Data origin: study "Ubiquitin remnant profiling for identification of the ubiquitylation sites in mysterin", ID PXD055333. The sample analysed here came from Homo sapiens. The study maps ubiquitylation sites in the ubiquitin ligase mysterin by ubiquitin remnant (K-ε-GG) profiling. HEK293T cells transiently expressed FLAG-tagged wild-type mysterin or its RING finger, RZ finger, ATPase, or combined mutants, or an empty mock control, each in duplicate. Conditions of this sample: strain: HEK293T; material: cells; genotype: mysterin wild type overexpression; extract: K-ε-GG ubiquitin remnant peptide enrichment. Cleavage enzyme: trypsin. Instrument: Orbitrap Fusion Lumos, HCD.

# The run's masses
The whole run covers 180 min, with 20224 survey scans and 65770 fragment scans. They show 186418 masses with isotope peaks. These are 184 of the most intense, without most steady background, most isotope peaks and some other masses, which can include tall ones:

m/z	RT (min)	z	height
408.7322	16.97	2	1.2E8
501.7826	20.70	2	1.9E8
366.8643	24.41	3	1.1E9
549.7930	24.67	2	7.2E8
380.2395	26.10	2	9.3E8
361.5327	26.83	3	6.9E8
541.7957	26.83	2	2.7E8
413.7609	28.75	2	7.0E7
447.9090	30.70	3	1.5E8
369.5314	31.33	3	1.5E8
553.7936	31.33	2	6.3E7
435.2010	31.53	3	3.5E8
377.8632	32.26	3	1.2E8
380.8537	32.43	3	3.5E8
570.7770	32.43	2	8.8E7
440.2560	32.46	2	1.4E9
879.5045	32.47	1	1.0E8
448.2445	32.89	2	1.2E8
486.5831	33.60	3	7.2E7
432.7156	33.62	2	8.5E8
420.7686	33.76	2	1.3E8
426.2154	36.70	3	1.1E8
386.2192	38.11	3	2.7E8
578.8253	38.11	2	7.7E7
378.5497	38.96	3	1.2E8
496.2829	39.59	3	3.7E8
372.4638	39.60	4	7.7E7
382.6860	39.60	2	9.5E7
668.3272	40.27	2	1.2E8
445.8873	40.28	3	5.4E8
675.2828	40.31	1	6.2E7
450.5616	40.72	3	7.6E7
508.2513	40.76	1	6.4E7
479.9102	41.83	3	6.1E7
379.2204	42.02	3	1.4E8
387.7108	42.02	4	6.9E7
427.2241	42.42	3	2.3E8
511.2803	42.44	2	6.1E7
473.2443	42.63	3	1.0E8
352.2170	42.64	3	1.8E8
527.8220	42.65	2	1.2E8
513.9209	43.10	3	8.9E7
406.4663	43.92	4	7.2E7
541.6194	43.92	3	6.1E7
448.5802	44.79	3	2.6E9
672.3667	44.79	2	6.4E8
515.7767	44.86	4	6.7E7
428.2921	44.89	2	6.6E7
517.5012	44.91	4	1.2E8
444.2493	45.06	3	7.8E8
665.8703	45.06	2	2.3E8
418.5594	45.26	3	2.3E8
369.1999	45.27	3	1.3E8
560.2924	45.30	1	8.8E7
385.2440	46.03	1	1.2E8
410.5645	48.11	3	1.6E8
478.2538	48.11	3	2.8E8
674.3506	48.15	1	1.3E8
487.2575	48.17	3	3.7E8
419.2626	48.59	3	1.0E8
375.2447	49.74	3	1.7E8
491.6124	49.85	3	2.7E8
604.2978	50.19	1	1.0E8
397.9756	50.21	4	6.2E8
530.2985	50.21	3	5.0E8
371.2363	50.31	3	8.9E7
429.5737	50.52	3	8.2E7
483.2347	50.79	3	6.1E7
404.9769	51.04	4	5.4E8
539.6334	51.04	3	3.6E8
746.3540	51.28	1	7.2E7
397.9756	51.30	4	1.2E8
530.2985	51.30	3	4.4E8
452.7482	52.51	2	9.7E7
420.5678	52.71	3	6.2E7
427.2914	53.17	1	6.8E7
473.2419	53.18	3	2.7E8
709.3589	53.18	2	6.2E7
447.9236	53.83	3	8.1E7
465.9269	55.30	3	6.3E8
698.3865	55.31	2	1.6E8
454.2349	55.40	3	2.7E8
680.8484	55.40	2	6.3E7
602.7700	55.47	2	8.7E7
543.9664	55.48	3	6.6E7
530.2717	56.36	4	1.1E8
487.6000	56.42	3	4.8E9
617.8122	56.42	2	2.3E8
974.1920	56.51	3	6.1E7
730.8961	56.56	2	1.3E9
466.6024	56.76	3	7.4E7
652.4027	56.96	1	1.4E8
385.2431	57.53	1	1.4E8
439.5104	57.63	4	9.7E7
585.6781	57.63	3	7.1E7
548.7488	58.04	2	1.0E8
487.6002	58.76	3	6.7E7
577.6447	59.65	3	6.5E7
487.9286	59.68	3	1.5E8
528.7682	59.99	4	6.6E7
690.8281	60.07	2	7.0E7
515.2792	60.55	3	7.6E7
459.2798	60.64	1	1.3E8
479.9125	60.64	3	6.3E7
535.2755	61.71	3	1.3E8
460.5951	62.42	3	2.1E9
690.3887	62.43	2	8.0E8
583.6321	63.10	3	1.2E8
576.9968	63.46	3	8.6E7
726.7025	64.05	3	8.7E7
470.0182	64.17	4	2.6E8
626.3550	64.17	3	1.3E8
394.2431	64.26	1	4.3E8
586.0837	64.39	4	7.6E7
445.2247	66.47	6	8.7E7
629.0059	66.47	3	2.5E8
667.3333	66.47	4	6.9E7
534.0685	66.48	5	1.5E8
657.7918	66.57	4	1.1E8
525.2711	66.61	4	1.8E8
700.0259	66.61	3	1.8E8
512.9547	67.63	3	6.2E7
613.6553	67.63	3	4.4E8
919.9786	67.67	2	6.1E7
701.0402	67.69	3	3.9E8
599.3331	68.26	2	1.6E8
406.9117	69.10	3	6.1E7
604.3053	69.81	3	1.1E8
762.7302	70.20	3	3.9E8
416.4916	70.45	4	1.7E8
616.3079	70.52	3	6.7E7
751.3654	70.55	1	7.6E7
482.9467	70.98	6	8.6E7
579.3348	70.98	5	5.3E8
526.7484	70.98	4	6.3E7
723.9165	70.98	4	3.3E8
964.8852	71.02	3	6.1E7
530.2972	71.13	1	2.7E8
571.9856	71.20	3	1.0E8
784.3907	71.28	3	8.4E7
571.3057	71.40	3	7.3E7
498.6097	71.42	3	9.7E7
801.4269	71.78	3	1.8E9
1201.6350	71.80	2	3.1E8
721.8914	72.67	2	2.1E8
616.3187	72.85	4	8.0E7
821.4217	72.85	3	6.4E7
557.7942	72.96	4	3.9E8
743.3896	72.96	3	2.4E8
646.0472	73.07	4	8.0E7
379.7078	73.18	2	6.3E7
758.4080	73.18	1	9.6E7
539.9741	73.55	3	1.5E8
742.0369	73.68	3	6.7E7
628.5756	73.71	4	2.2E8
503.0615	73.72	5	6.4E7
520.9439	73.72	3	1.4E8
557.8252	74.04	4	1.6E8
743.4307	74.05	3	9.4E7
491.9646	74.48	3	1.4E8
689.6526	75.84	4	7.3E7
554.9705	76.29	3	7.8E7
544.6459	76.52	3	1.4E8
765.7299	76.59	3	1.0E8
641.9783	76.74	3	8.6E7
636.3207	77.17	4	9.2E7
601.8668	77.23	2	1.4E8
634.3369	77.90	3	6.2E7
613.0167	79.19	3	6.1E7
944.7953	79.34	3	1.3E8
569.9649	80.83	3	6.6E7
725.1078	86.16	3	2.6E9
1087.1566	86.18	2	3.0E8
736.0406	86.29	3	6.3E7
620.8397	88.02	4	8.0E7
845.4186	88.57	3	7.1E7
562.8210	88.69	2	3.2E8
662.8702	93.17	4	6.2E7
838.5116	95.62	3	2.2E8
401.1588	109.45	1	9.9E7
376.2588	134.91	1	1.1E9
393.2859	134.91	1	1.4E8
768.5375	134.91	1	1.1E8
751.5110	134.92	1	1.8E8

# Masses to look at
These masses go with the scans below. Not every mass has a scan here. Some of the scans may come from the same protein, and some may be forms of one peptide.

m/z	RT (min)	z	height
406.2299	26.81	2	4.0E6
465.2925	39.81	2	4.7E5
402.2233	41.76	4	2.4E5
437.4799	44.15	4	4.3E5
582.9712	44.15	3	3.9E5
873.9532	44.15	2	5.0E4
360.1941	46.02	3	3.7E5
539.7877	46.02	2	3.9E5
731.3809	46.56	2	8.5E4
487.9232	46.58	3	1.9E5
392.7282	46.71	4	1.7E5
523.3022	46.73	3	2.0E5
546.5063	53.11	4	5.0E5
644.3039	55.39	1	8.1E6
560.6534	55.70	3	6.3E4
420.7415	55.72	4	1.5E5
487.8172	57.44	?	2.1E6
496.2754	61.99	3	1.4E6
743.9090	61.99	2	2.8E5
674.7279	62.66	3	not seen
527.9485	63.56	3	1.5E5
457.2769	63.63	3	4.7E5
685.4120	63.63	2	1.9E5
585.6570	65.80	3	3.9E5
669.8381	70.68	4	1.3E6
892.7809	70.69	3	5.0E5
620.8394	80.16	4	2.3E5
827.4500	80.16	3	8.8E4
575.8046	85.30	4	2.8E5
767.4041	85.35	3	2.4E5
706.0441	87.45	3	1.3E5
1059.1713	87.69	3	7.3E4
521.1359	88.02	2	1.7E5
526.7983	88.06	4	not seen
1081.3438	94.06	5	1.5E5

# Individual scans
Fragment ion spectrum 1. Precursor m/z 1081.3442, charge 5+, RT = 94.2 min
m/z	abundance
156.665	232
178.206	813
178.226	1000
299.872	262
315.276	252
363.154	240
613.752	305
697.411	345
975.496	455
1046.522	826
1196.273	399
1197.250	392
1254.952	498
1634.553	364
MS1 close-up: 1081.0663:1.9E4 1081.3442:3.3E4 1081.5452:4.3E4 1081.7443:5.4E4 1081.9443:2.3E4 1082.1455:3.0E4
Top candidate: unknown

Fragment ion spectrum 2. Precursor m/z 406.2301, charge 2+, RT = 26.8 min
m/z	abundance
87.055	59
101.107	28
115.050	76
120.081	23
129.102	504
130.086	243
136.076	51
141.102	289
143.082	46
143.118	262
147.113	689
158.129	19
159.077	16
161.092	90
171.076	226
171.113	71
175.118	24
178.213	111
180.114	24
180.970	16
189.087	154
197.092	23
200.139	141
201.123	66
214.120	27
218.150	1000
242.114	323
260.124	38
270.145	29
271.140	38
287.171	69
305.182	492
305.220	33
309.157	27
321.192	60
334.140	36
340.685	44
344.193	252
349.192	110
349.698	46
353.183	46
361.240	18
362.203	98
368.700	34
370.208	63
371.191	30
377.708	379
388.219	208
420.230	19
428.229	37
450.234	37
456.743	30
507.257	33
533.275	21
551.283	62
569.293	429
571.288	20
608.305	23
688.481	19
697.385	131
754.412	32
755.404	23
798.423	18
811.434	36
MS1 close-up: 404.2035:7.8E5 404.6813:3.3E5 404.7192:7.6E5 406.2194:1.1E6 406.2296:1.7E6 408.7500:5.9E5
Top candidate: unassigned

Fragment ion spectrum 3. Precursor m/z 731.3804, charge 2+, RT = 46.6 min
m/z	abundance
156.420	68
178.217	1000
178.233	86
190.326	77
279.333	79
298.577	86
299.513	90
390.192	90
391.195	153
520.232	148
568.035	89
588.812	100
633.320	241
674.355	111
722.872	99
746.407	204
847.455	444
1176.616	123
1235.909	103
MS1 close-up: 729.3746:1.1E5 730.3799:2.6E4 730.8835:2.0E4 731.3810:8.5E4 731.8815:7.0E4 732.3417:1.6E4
Top candidate: VADSK[GG]TLLESER
Est. probability: 0.99
Ion assignments:
| m/z | ion |
|---|---|
| 391.195 | y3 |
| 520.232 | y4 |
| 633.320 | y5 |
| 746.407 | y6 |
| 847.455 | y7 |
| 1176.616 | y9 |
| 588.812 | y9²⁺ |
| 722.872 | p-NH3²⁺ |

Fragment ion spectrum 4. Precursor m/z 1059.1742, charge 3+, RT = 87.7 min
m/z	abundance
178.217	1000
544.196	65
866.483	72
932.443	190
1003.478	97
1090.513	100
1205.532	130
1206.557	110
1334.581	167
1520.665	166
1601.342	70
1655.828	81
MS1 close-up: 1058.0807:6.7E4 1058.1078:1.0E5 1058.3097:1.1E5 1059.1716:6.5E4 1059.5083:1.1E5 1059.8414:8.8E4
Top candidate: TAQTILEK[GG]EAEDVIWEDSASENQEGLR
Est. probability: 0.60
Ion assignments:
| m/z | ion |
|---|---|
| 932.443 | y8 |
| 1003.478 | y9 |
| 1090.513 | y10 |
| 1205.532 | y11 |
| 1334.581 | y12 |
| 1520.665 | y13 |

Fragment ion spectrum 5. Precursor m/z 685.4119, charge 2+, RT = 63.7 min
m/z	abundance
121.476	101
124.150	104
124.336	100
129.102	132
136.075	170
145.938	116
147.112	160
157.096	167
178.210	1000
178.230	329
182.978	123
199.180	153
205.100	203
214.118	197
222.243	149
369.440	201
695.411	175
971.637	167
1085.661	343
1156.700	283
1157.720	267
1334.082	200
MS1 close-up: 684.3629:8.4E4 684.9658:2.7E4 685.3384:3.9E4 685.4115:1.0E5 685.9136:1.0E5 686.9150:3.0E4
Top candidate: GGVAGGSILK[GG]GVLK
Est. probability: 0.90
Ion assignments:
| m/z | ion |
|---|---|
| 147.112 | y1 |
| 1085.661 | y10 |
| 1156.700 | y11 |
| 214.118 | b3 |
| 129.102 | y1-H2O |

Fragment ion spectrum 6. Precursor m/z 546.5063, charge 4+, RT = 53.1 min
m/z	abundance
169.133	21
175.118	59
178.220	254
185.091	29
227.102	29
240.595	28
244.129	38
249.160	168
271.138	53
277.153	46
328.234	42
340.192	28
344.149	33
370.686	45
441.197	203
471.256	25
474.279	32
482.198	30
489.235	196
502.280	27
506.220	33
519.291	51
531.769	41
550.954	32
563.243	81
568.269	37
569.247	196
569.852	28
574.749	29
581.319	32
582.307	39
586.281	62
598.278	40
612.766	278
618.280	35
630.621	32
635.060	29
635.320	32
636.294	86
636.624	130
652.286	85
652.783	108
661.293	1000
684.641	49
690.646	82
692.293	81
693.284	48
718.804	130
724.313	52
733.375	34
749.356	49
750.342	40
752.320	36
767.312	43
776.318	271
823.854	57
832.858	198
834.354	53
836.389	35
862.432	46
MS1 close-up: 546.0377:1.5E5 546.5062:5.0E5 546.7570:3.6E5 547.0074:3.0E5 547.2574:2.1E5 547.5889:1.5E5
Top candidate: IYK[GG]LDDPSC[Carbamidomethyl]PRPEC[Carbamidomethyl]YR
Est. probability: 0.99
Ion assignments:
| m/z | ion |
|---|---|
| 175.118 | y1 |
| 724.313 | y5 |
| 489.235 | y7²⁺ |
| 569.247 | y8²⁺ |
| 612.766 | y9²⁺ |
| 661.293 | y10²⁺ |
| 441.197 | y10³⁺ |
| 718.804 | y11²⁺ |
| 776.318 | y12²⁺ |
| 832.858 | y13²⁺ |
| 636.294 | y14³⁺ |
| 690.646 | y15³⁺ |
| 277.153 | b2 |
| 519.291 | b3 |
| 862.432 | b6 |
| 652.286 | y10-H2O²⁺ |
| 652.783 | y10-NH3²⁺ |
| 767.312 | y12-H2O²⁺ |
| 823.854 | y13-H2O²⁺ |
| 249.160 | a2 |
| 185.091 | int(PS) |
| 227.102 | int(PE) |
| 471.256 | int(K[GG]LD) |
| 586.281 | int(K[GG]LDD) |
| 598.278 | int(PSC[Carbamidomethyl]PR) |
| 636.624 | y14³⁺ iso1 |

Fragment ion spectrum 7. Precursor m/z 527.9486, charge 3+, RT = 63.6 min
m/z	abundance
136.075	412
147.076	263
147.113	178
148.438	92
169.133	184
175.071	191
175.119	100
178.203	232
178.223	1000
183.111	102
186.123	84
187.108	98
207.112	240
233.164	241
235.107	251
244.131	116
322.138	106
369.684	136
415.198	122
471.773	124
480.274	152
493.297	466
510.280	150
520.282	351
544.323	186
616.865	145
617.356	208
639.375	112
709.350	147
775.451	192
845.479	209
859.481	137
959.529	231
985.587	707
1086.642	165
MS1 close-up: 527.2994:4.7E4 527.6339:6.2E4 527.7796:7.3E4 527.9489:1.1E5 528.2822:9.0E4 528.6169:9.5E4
Top candidate: SSSAYTPLK[GG]C[Carbamidomethyl]ILK
Est. probability: 0.65
Not ruled out: SSSAYTPLKC[Carbamidomethyl]ILK[GG] - 0.20
The site of the modification is ambiguous.
Ion assignments, taking the likeliest candidate:
| m/z | ion |
|---|---|
| 147.113 | y1 |
| 775.451 | y5 |
| 985.587 | y7 |
| 493.297 | y7²⁺ |
| 1086.642 | y8 |
| 175.071 | b2 |
| 147.076 | a2 |
| 322.138 | int(SAY) |
| 136.075 | immonium Y |

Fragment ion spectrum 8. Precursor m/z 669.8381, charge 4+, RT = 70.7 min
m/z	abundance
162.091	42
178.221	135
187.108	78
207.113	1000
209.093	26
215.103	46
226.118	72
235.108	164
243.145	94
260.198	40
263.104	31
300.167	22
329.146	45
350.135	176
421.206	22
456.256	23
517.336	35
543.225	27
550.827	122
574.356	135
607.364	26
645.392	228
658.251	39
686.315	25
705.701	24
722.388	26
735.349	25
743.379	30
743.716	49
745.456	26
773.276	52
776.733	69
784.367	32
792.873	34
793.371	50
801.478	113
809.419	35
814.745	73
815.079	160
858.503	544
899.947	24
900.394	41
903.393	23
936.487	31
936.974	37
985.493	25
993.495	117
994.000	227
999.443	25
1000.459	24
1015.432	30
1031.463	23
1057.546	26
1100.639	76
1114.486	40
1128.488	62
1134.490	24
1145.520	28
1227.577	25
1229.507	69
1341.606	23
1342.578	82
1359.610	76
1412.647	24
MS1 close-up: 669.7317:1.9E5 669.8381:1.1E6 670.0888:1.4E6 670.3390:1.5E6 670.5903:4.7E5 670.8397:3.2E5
Top candidate: SFDVNKPGC[Carbamidomethyl]EVDDLK[GG]GGVAGGSILK
Est. probability: 0.99
Ion assignments:
| m/z | ion |
|---|---|
| 260.198 | y2 |
| 517.336 | y5 |
| 574.356 | y6 |
| 645.392 | y7 |
| 801.478 | y9 |
| 858.503 | y10 |
| 1100.639 | y11 |
| 550.827 | y11²⁺ |
| 607.364 | y12²⁺ |
| 722.388 | y14²⁺ |
| 993.495 | y19²⁺ |
| 1057.546 | y20²⁺ |
| 743.379 | y21³⁺ |
| 814.745 | y23³⁺ |
| 235.108 | b2 |
| 350.135 | b3 |
| 1134.490 | b10 |
| 207.113 | a2 |
| 187.108 | int(DV-CO) |
| 215.103 | int(DV) |
| 243.145 | int(NK) |
| 263.104 | int(FD) |
| 300.167 | int(K[GG]G) |
| 329.146 | int(DVN) |
| 456.256 | int(K[GG]GGV) |
| 543.225 | int(PGC[Carbamidomethyl]EV) |
| 658.251 | int(PGC[Carbamidomethyl]EVD) |
| 743.716 | y21³⁺ iso1 |
| 815.079 | y23³⁺ iso1 |
| 994.000 | y19²⁺ iso1 |

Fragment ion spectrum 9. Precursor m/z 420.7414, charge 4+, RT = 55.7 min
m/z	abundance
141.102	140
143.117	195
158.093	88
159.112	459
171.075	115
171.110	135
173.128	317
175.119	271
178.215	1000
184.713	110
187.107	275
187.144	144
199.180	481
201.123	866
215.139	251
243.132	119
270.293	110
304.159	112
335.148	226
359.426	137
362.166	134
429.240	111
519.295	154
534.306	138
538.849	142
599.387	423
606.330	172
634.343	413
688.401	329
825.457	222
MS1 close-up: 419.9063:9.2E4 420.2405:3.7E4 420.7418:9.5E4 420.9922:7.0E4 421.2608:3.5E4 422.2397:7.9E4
Top candidate: LLSVAEK[GG]HGLTLER
Est. probability: 0.90
Ion assignments:
| m/z | ion |
|---|---|
| 175.119 | y1 |
| 304.159 | y2 |
| 688.401 | y6 |
| 825.457 | y7 |
| 534.306 | y8²⁺ |
| 634.343 | y10²⁺ |
| 158.093 | y1-NH3 |
| 199.180 | a2 |

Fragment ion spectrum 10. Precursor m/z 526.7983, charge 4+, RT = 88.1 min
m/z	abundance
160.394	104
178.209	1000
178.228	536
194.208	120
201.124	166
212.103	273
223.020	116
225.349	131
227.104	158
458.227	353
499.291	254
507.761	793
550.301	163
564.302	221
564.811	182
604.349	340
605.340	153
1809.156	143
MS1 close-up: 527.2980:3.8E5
Top candidate: HLANHDVQVILFLPNFVK
Est. probability: 0.60
Ion assignments:
| m/z | ion |
|---|---|
| 604.349 | y5 |
| 458.227 | b8²⁺ |
| 507.761 | b9²⁺ |
| 564.302 | b10²⁺ |

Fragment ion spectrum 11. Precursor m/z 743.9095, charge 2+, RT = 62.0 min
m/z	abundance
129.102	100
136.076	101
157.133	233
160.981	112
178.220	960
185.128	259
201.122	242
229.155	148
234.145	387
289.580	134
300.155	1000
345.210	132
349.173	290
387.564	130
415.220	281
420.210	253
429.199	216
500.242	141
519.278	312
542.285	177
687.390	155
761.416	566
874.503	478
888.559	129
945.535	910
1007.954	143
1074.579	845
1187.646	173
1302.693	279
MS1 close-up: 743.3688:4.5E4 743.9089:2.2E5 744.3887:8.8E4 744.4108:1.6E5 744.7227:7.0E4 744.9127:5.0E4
Top candidate: LADLEALK[GG]VADSK
Est. probability: 0.99
Ion assignments:
| m/z | ion |
|---|---|
| 234.145 | y2 |
| 349.173 | y3 |
| 420.210 | y4 |
| 519.278 | y5 |
| 761.416 | y6 |
| 874.503 | y7 |
| 945.535 | y8 |
| 1074.579 | y9 |
| 1302.693 | y11 |
| 185.128 | b2 |
| 300.155 | b3 |
| 542.285 | b5 |
| 129.102 | y1-H2O |
| 157.133 | a2 |
| 429.199 | int(ADLE) |

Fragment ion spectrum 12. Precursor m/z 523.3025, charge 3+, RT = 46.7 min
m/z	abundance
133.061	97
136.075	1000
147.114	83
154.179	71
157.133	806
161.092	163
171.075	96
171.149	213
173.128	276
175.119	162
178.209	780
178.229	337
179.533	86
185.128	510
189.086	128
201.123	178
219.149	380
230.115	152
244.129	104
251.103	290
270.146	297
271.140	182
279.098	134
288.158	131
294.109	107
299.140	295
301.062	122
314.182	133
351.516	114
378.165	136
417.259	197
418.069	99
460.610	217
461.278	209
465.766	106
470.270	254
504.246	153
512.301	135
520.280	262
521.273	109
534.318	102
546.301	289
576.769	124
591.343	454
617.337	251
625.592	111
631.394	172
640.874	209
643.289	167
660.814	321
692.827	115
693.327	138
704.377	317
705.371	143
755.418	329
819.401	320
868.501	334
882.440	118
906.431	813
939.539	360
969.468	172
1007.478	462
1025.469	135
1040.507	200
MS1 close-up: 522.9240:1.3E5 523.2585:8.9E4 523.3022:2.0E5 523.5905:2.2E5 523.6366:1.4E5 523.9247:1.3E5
Top candidate: STVVK[GG]AISGVHTVR
Est. probability: 0.99
Ion assignments:
| m/z | ion |
|---|---|
| 175.119 | y1 |
| 512.301 | y4 |
| 755.418 | y7 |
| 868.501 | y8 |
| 939.539 | y9 |
| 470.270 | y9²⁺ |
| 591.343 | y10²⁺ |
| 640.874 | y11²⁺ |
| 460.610 | y12³⁺ |
| 189.086 | b2 |
| 288.158 | b3 |
| 171.075 | b2-H2O |
| 270.146 | b3-H2O |
| 161.092 | a2 |

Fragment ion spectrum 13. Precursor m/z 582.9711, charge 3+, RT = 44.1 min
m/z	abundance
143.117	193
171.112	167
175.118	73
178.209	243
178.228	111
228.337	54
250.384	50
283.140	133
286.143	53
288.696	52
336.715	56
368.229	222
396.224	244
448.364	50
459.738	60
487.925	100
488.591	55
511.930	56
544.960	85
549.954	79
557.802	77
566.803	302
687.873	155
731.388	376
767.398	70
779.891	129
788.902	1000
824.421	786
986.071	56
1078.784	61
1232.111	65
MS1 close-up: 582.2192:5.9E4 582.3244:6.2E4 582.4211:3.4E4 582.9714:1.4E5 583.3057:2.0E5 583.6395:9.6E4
Top candidate: VADSK[GG]TLLESERER
Est. probability: 0.99
Ion assignments:
| m/z | ion |
|---|---|
| 175.118 | y1 |
| 459.738 | y7²⁺ |
| 566.803 | y9²⁺ |
| 687.873 | y10²⁺ |
| 731.388 | y11²⁺ |
| 487.925 | y11³⁺ |
| 788.902 | y12²⁺ |
| 824.421 | y13²⁺ |
| 549.954 | y13³⁺ |
| 171.112 | b2 |
| 286.143 | b3 |
| 557.802 | y9-H2O²⁺ |
| 779.891 | y12-H2O²⁺ |
| 143.117 | a2 |

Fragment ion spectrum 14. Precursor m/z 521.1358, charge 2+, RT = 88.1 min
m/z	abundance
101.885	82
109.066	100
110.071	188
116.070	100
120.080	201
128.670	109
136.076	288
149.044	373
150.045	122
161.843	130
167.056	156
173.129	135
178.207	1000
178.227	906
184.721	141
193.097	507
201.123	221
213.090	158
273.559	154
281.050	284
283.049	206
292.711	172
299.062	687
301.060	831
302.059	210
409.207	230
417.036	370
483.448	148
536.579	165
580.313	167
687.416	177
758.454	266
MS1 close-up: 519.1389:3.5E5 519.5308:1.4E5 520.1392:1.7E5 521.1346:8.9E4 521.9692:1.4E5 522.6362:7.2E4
Top candidate: unassigned

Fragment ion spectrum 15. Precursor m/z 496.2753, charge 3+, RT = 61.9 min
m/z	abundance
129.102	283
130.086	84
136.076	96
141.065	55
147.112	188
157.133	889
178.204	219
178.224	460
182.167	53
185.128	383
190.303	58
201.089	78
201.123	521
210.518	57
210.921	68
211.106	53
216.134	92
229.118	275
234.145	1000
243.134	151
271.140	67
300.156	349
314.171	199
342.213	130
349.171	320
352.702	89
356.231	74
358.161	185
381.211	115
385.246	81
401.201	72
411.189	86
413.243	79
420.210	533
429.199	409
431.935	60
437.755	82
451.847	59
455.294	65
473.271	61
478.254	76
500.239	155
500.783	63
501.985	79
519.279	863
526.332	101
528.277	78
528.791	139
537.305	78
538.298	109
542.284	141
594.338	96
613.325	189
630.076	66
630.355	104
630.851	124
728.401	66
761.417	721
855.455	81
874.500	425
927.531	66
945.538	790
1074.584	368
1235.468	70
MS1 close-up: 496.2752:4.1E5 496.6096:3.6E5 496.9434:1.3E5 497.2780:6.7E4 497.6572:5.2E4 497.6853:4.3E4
Same neutral mass as scan 11, at another charge and at about the same time. Shared peaks include that scan's y2, y3, y4, y5, y6, y7, y8 and y9.
Top candidate: LADLEALK[GG]VADSK
Est. probability: 0.99
Ion assignments:
| m/z | ion |
|---|---|
| 147.112 | y1 |
| 234.145 | y2 |
| 349.171 | y3 |
| 420.210 | y4 |
| 519.279 | y5 |
| 761.417 | y6 |
| 381.211 | y6²⁺ |
| 874.500 | y7 |
| 437.755 | y7²⁺ |
| 945.538 | y8 |
| 473.271 | y8²⁺ |
| 1074.584 | y9 |
| 594.338 | y10²⁺ |
| 185.128 | b2 |
| 300.156 | b3 |
| 413.243 | b4 |
| 542.284 | b5 |
| 613.325 | b6 |
| 129.102 | y1-H2O |
| 130.086 | y1-NH3 |
| 216.134 | y2-H2O |
| 927.531 | y8-H2O |
| 528.791 | y9-H2O²⁺ |
| 157.133 | a2 |
| 385.246 | a4 |
| 201.089 | int(EA) |
| 201.123 | int(DL-CO) |
| 229.118 | int(DL) |
| 243.134 | int(LE) |
| 314.171 | int(LEA) |
| 342.213 | int(K[GG]V) |
| 356.231 | int(LK[GG]) |
| 358.161 | int(DLE) |
| 429.199 | int(ADLE) |
| 526.332 | int(ALK[GG]V) |
| 528.277 | int(K[GG]VAD) |

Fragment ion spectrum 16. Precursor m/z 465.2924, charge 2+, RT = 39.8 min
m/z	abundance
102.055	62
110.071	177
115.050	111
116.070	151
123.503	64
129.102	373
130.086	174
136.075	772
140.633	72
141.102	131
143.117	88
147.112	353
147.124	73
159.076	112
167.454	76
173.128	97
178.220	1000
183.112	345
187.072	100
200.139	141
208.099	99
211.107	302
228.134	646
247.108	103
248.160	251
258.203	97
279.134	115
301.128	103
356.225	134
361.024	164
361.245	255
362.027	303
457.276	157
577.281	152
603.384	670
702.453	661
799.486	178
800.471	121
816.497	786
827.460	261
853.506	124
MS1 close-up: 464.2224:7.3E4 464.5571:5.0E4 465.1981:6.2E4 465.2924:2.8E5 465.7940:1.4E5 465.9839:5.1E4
Top candidate: LNVK[GG]LTK
Est. probability: 0.98
Ion assignments:
| m/z | ion |
|---|---|
| 147.112 | y1 |
| 248.160 | y2 |
| 361.245 | y3 |
| 603.384 | y4 |
| 702.453 | y5 |
| 816.497 | y6 |
| 228.134 | b2 |
| 129.102 | y1-H2O |
| 130.086 | y1-NH3 |
| 211.107 | b2-NH3 |
| 200.139 | a2 |
| 457.276 | int(K[GG]LT) |

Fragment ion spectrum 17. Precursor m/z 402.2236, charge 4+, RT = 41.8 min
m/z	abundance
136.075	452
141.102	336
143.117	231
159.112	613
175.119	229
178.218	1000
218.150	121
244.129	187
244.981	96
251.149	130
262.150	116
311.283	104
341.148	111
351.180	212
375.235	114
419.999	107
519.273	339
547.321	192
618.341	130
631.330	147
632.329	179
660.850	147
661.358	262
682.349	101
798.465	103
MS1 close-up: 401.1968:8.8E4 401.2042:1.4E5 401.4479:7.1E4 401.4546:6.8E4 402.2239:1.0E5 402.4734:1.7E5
Top candidate: unassigned

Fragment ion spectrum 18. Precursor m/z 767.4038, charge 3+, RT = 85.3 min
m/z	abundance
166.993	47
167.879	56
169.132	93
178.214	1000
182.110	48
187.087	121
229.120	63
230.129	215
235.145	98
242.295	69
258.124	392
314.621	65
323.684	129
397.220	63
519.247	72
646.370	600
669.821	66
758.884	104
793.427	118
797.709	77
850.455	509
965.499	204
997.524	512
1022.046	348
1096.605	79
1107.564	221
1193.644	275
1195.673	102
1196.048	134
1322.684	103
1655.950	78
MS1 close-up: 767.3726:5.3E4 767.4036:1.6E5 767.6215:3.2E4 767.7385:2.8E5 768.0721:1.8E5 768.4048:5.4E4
Top candidate: AWLK[GG]EHVEPVFGFPQFVR
Est. probability: 0.99
Ion assignments:
| m/z | ion |
|---|---|
| 646.370 | y5 |
| 323.684 | y5²⁺ |
| 793.427 | y6 |
| 397.220 | y6²⁺ |
| 850.455 | y7 |
| 997.524 | y8 |
| 1193.644 | y10 |
| 1322.684 | y11 |
| 965.499 | y15²⁺ |
| 1022.046 | y16²⁺ |
| 258.124 | b2 |
| 1107.564 | b8 |
| 230.129 | a2 |
| 229.120 | int(VE) |

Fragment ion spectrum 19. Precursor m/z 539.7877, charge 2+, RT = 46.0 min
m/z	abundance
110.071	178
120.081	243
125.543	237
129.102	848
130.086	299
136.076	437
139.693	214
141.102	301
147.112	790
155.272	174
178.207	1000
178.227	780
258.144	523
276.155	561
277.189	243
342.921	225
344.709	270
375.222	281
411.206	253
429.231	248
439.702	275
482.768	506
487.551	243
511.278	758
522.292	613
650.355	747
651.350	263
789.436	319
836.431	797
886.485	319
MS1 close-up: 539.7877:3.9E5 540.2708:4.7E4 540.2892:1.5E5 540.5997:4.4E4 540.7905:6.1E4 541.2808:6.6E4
Top candidate: K[GG]WQFVEK
Est. probability: 0.99
Ion assignments:
| m/z | ion |
|---|---|
| 147.112 | y1 |
| 276.155 | y2 |
| 375.222 | y3 |
| 522.292 | y4 |
| 650.355 | y5 |
| 836.431 | y6 |
| 129.102 | y1-H2O |
| 130.086 | y1-NH3 |
| 258.144 | y2-H2O |
| 120.081 | immonium F |

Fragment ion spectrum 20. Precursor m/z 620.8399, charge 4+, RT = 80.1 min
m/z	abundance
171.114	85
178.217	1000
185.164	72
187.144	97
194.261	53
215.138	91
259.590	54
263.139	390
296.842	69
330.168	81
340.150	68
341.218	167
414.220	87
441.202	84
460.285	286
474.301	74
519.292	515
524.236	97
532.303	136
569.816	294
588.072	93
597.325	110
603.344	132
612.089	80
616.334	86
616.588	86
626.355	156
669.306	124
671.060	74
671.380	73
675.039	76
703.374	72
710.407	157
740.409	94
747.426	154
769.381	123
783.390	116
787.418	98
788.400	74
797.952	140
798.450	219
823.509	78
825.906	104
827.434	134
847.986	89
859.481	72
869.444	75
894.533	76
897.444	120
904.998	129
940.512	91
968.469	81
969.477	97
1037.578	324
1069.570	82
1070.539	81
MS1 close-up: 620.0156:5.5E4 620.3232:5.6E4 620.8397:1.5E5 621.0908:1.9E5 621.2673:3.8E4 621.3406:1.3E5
Top candidate: QDLTTLDVTK[GG]LTPLSHEVISR
Est. probability: 0.99
Ion assignments:
| m/z | ion |
|---|---|
| 474.301 | y4 |
| 603.344 | y5 |
| 740.409 | y6 |
| 827.434 | y7 |
| 414.220 | y7²⁺ |
| 940.512 | y8 |
| 1037.578 | y9 |
| 519.292 | y9²⁺ |
| 569.816 | y10²⁺ |
| 626.355 | y11²⁺ |
| 747.426 | y12²⁺ |
| 797.952 | y13²⁺ |
| 532.303 | y13³⁺ |
| 904.998 | y15²⁺ |
| 675.039 | y17³⁺ |
| 340.150 | b3-NH3 |
| 441.202 | b4-NH3 |
| 769.381 | b7-H2O |
| 969.477 | b9-H2O |
| 616.334 | p-H2O⁴⁺ |
| 616.588 | p-NH3⁴⁺ |
| 330.168 | int(DLT) |
| 798.450 | y13²⁺ iso1 |

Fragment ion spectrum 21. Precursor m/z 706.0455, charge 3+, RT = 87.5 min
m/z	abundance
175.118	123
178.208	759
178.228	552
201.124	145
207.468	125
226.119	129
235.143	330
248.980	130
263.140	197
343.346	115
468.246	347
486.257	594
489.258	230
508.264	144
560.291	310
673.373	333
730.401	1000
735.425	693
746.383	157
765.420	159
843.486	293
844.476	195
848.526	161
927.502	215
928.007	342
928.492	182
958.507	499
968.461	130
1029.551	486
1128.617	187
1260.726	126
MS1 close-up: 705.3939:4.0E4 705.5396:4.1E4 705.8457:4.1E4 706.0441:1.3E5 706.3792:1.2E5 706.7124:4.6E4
Top candidate: [Acetyl]-SDKLPYK[GG]VADIGLAAWGR
Est. probability: 0.99
Ion assignments:
| m/z | ion |
|---|---|
| 175.118 | y1 |
| 489.258 | y4 |
| 560.291 | y5 |
| 673.373 | y6 |
| 730.401 | y7 |
| 843.486 | y8 |
| 958.507 | y9 |
| 1029.551 | y10 |
| 1128.617 | y11 |
| 486.257 | b4 |
| 746.383 | b6 |
| 928.007 | y16-NH3²⁺ |
| 468.246 | b4-H2O |

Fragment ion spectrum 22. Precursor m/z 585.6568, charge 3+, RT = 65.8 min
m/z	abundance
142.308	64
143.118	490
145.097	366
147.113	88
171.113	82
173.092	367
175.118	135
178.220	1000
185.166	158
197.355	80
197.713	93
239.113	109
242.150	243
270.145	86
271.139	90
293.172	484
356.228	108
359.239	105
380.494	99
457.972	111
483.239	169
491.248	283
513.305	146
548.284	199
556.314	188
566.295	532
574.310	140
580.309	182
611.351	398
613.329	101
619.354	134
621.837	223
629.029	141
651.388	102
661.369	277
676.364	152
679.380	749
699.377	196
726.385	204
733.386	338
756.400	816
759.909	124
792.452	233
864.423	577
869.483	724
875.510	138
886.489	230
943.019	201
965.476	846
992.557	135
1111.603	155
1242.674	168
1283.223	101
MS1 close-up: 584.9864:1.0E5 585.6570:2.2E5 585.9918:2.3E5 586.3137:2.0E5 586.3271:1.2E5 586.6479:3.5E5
Top candidate: TALQVMK[GG]LGNPEIAR
Est. probability: 0.99
Ion assignments:
| m/z | ion |
|---|---|
| 175.118 | y1 |
| 359.239 | y3 |
| 293.172 | y5²⁺ |
| 699.377 | y6 |
| 756.400 | y7 |
| 869.483 | y8 |
| 1111.603 | y9 |
| 556.314 | y9²⁺ |
| 1242.674 | y10 |
| 621.837 | y10²⁺ |
| 173.092 | b2 |
| 513.305 | b5 |
| 886.489 | b7 |
| 613.329 | y10-NH3²⁺ |
| 726.385 | y12-H2O²⁺ |
| 145.097 | a2 |

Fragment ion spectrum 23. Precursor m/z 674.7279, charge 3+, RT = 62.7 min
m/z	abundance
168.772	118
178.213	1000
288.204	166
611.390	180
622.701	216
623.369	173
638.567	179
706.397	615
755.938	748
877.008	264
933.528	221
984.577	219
Top candidate: GVLK[GG]VGQEIEVRPGIVSK
Est. probability: 0.90
Ion assignments:
| m/z | ion |
|---|---|
| 984.577 | y9 |
| 706.397 | y13²⁺ |
| 755.938 | y14²⁺ |
| 877.008 | y15²⁺ |
| 933.528 | y16²⁺ |
| 622.701 | y16³⁺ |
| 611.390 | b5 |

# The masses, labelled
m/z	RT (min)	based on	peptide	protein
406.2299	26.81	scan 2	unknown	-
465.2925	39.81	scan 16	LNVK[GG]LTK	AHCY
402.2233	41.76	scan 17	unknown	-
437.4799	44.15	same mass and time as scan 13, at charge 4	VADSK[GG]TLLESERER	RNASEH2A
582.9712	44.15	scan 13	VADSK[GG]TLLESERER	RNASEH2A
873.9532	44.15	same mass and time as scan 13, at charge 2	VADSK[GG]TLLESERER	RNASEH2A
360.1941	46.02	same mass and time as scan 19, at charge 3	K[GG]WQFVEK	RNASEH2A
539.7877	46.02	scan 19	K[GG]WQFVEK	RNASEH2A
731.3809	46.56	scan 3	VADSK[GG]TLLESER	RNASEH2A
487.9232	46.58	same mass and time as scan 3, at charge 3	VADSK[GG]TLLESER	RNASEH2A
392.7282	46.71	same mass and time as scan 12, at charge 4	STVVK[GG]AISGVHTVR	EIF2S3 (or a close relative)
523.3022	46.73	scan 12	STVVK[GG]AISGVHTVR	EIF2S3 (or a close relative)
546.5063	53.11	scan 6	IYK[GG]LDDPSC[Carbamidomethyl]PRPEC[Carbamidomethyl]YR	EIF2S3
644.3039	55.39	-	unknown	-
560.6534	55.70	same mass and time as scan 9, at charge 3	LLSVAEK[GG]HGLTLER	EDC3
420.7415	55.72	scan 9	LLSVAEK[GG]HGLTLER	EDC3
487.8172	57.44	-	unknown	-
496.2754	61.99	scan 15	LADLEALK[GG]VADSK	RNASEH2A
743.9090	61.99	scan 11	LADLEALK[GG]VADSK	RNASEH2A
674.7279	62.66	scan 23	GVLK[GG]VGQEIEVRPGIVSK	EIF2S3
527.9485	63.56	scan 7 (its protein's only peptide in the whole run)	SSSAYTPLK[GG]C[Carbamidomethyl]ILK (site uncertain)	NCR3LG1 (rests on one peptide)
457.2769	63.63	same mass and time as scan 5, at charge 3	GGVAGGSILK[GG]GVLK	EIF2S3 (or a close relative)
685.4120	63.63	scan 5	GGVAGGSILK[GG]GVLK	EIF2S3 (or a close relative)
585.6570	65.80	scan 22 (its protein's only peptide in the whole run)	TALQVMK[GG]LGNPEIAR	CDKN2C (rests on one peptide)
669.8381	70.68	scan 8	SFDVNKPGC[Carbamidomethyl]EVDDLK[GG]GGVAGGSILK	EIF2S3 (or a close relative)
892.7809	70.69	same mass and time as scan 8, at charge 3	SFDVNKPGC[Carbamidomethyl]EVDDLK[GG]GGVAGGSILK	EIF2S3 (or a close relative)
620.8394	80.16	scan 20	QDLTTLDVTK[GG]LTPLSHEVISR	EIF2S3 (or a close relative)
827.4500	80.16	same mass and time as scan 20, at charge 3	QDLTTLDVTK[GG]LTPLSHEVISR	EIF2S3 (or a close relative)
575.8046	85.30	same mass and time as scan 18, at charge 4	AWLK[GG]EHVEPVFGFPQFVR	RNASEH2A
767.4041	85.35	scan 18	AWLK[GG]EHVEPVFGFPQFVR	RNASEH2A
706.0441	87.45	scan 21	[Acetyl]-SDKLPYK[GG]VADIGLAAWGR	AHCY
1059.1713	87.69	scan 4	TAQTILEK[GG]EAEDVIWEDSASENQEGLR (uncertain)	RNASEH2A, if the peptide is right
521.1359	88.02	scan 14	unknown	-
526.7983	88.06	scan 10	HLANHDVQVILFLPNFVK (uncertain)	EDC3, if the peptide is right
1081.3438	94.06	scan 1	unknown	-

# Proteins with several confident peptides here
- Scans 3, 11, 13, 15, 18 and 19: 5 peptides of Ribonuclease H2 subunit A (RNASEH2A, O75792). These scans cover residues 57-78, 192-198 and 218-235 of its 299 residues. Scan 4 may belong here too.
- Scans 5, 6, 8, 12, 20 and 23: 6 peptides of Eukaryotic translation initiation factor 2 subunit 3 (EIF2S3, P41091). These scans cover residues 18-38, 55-68, 88-103 and 261-303 of its 472 residues. 4 of the peptides could also come from a close relative.
- Scans 16 and 21: 2 peptides of Adenosylhomocysteinase (AHCY, P23526). These scans cover residues 2-19 and 402-408 of its 432 residues.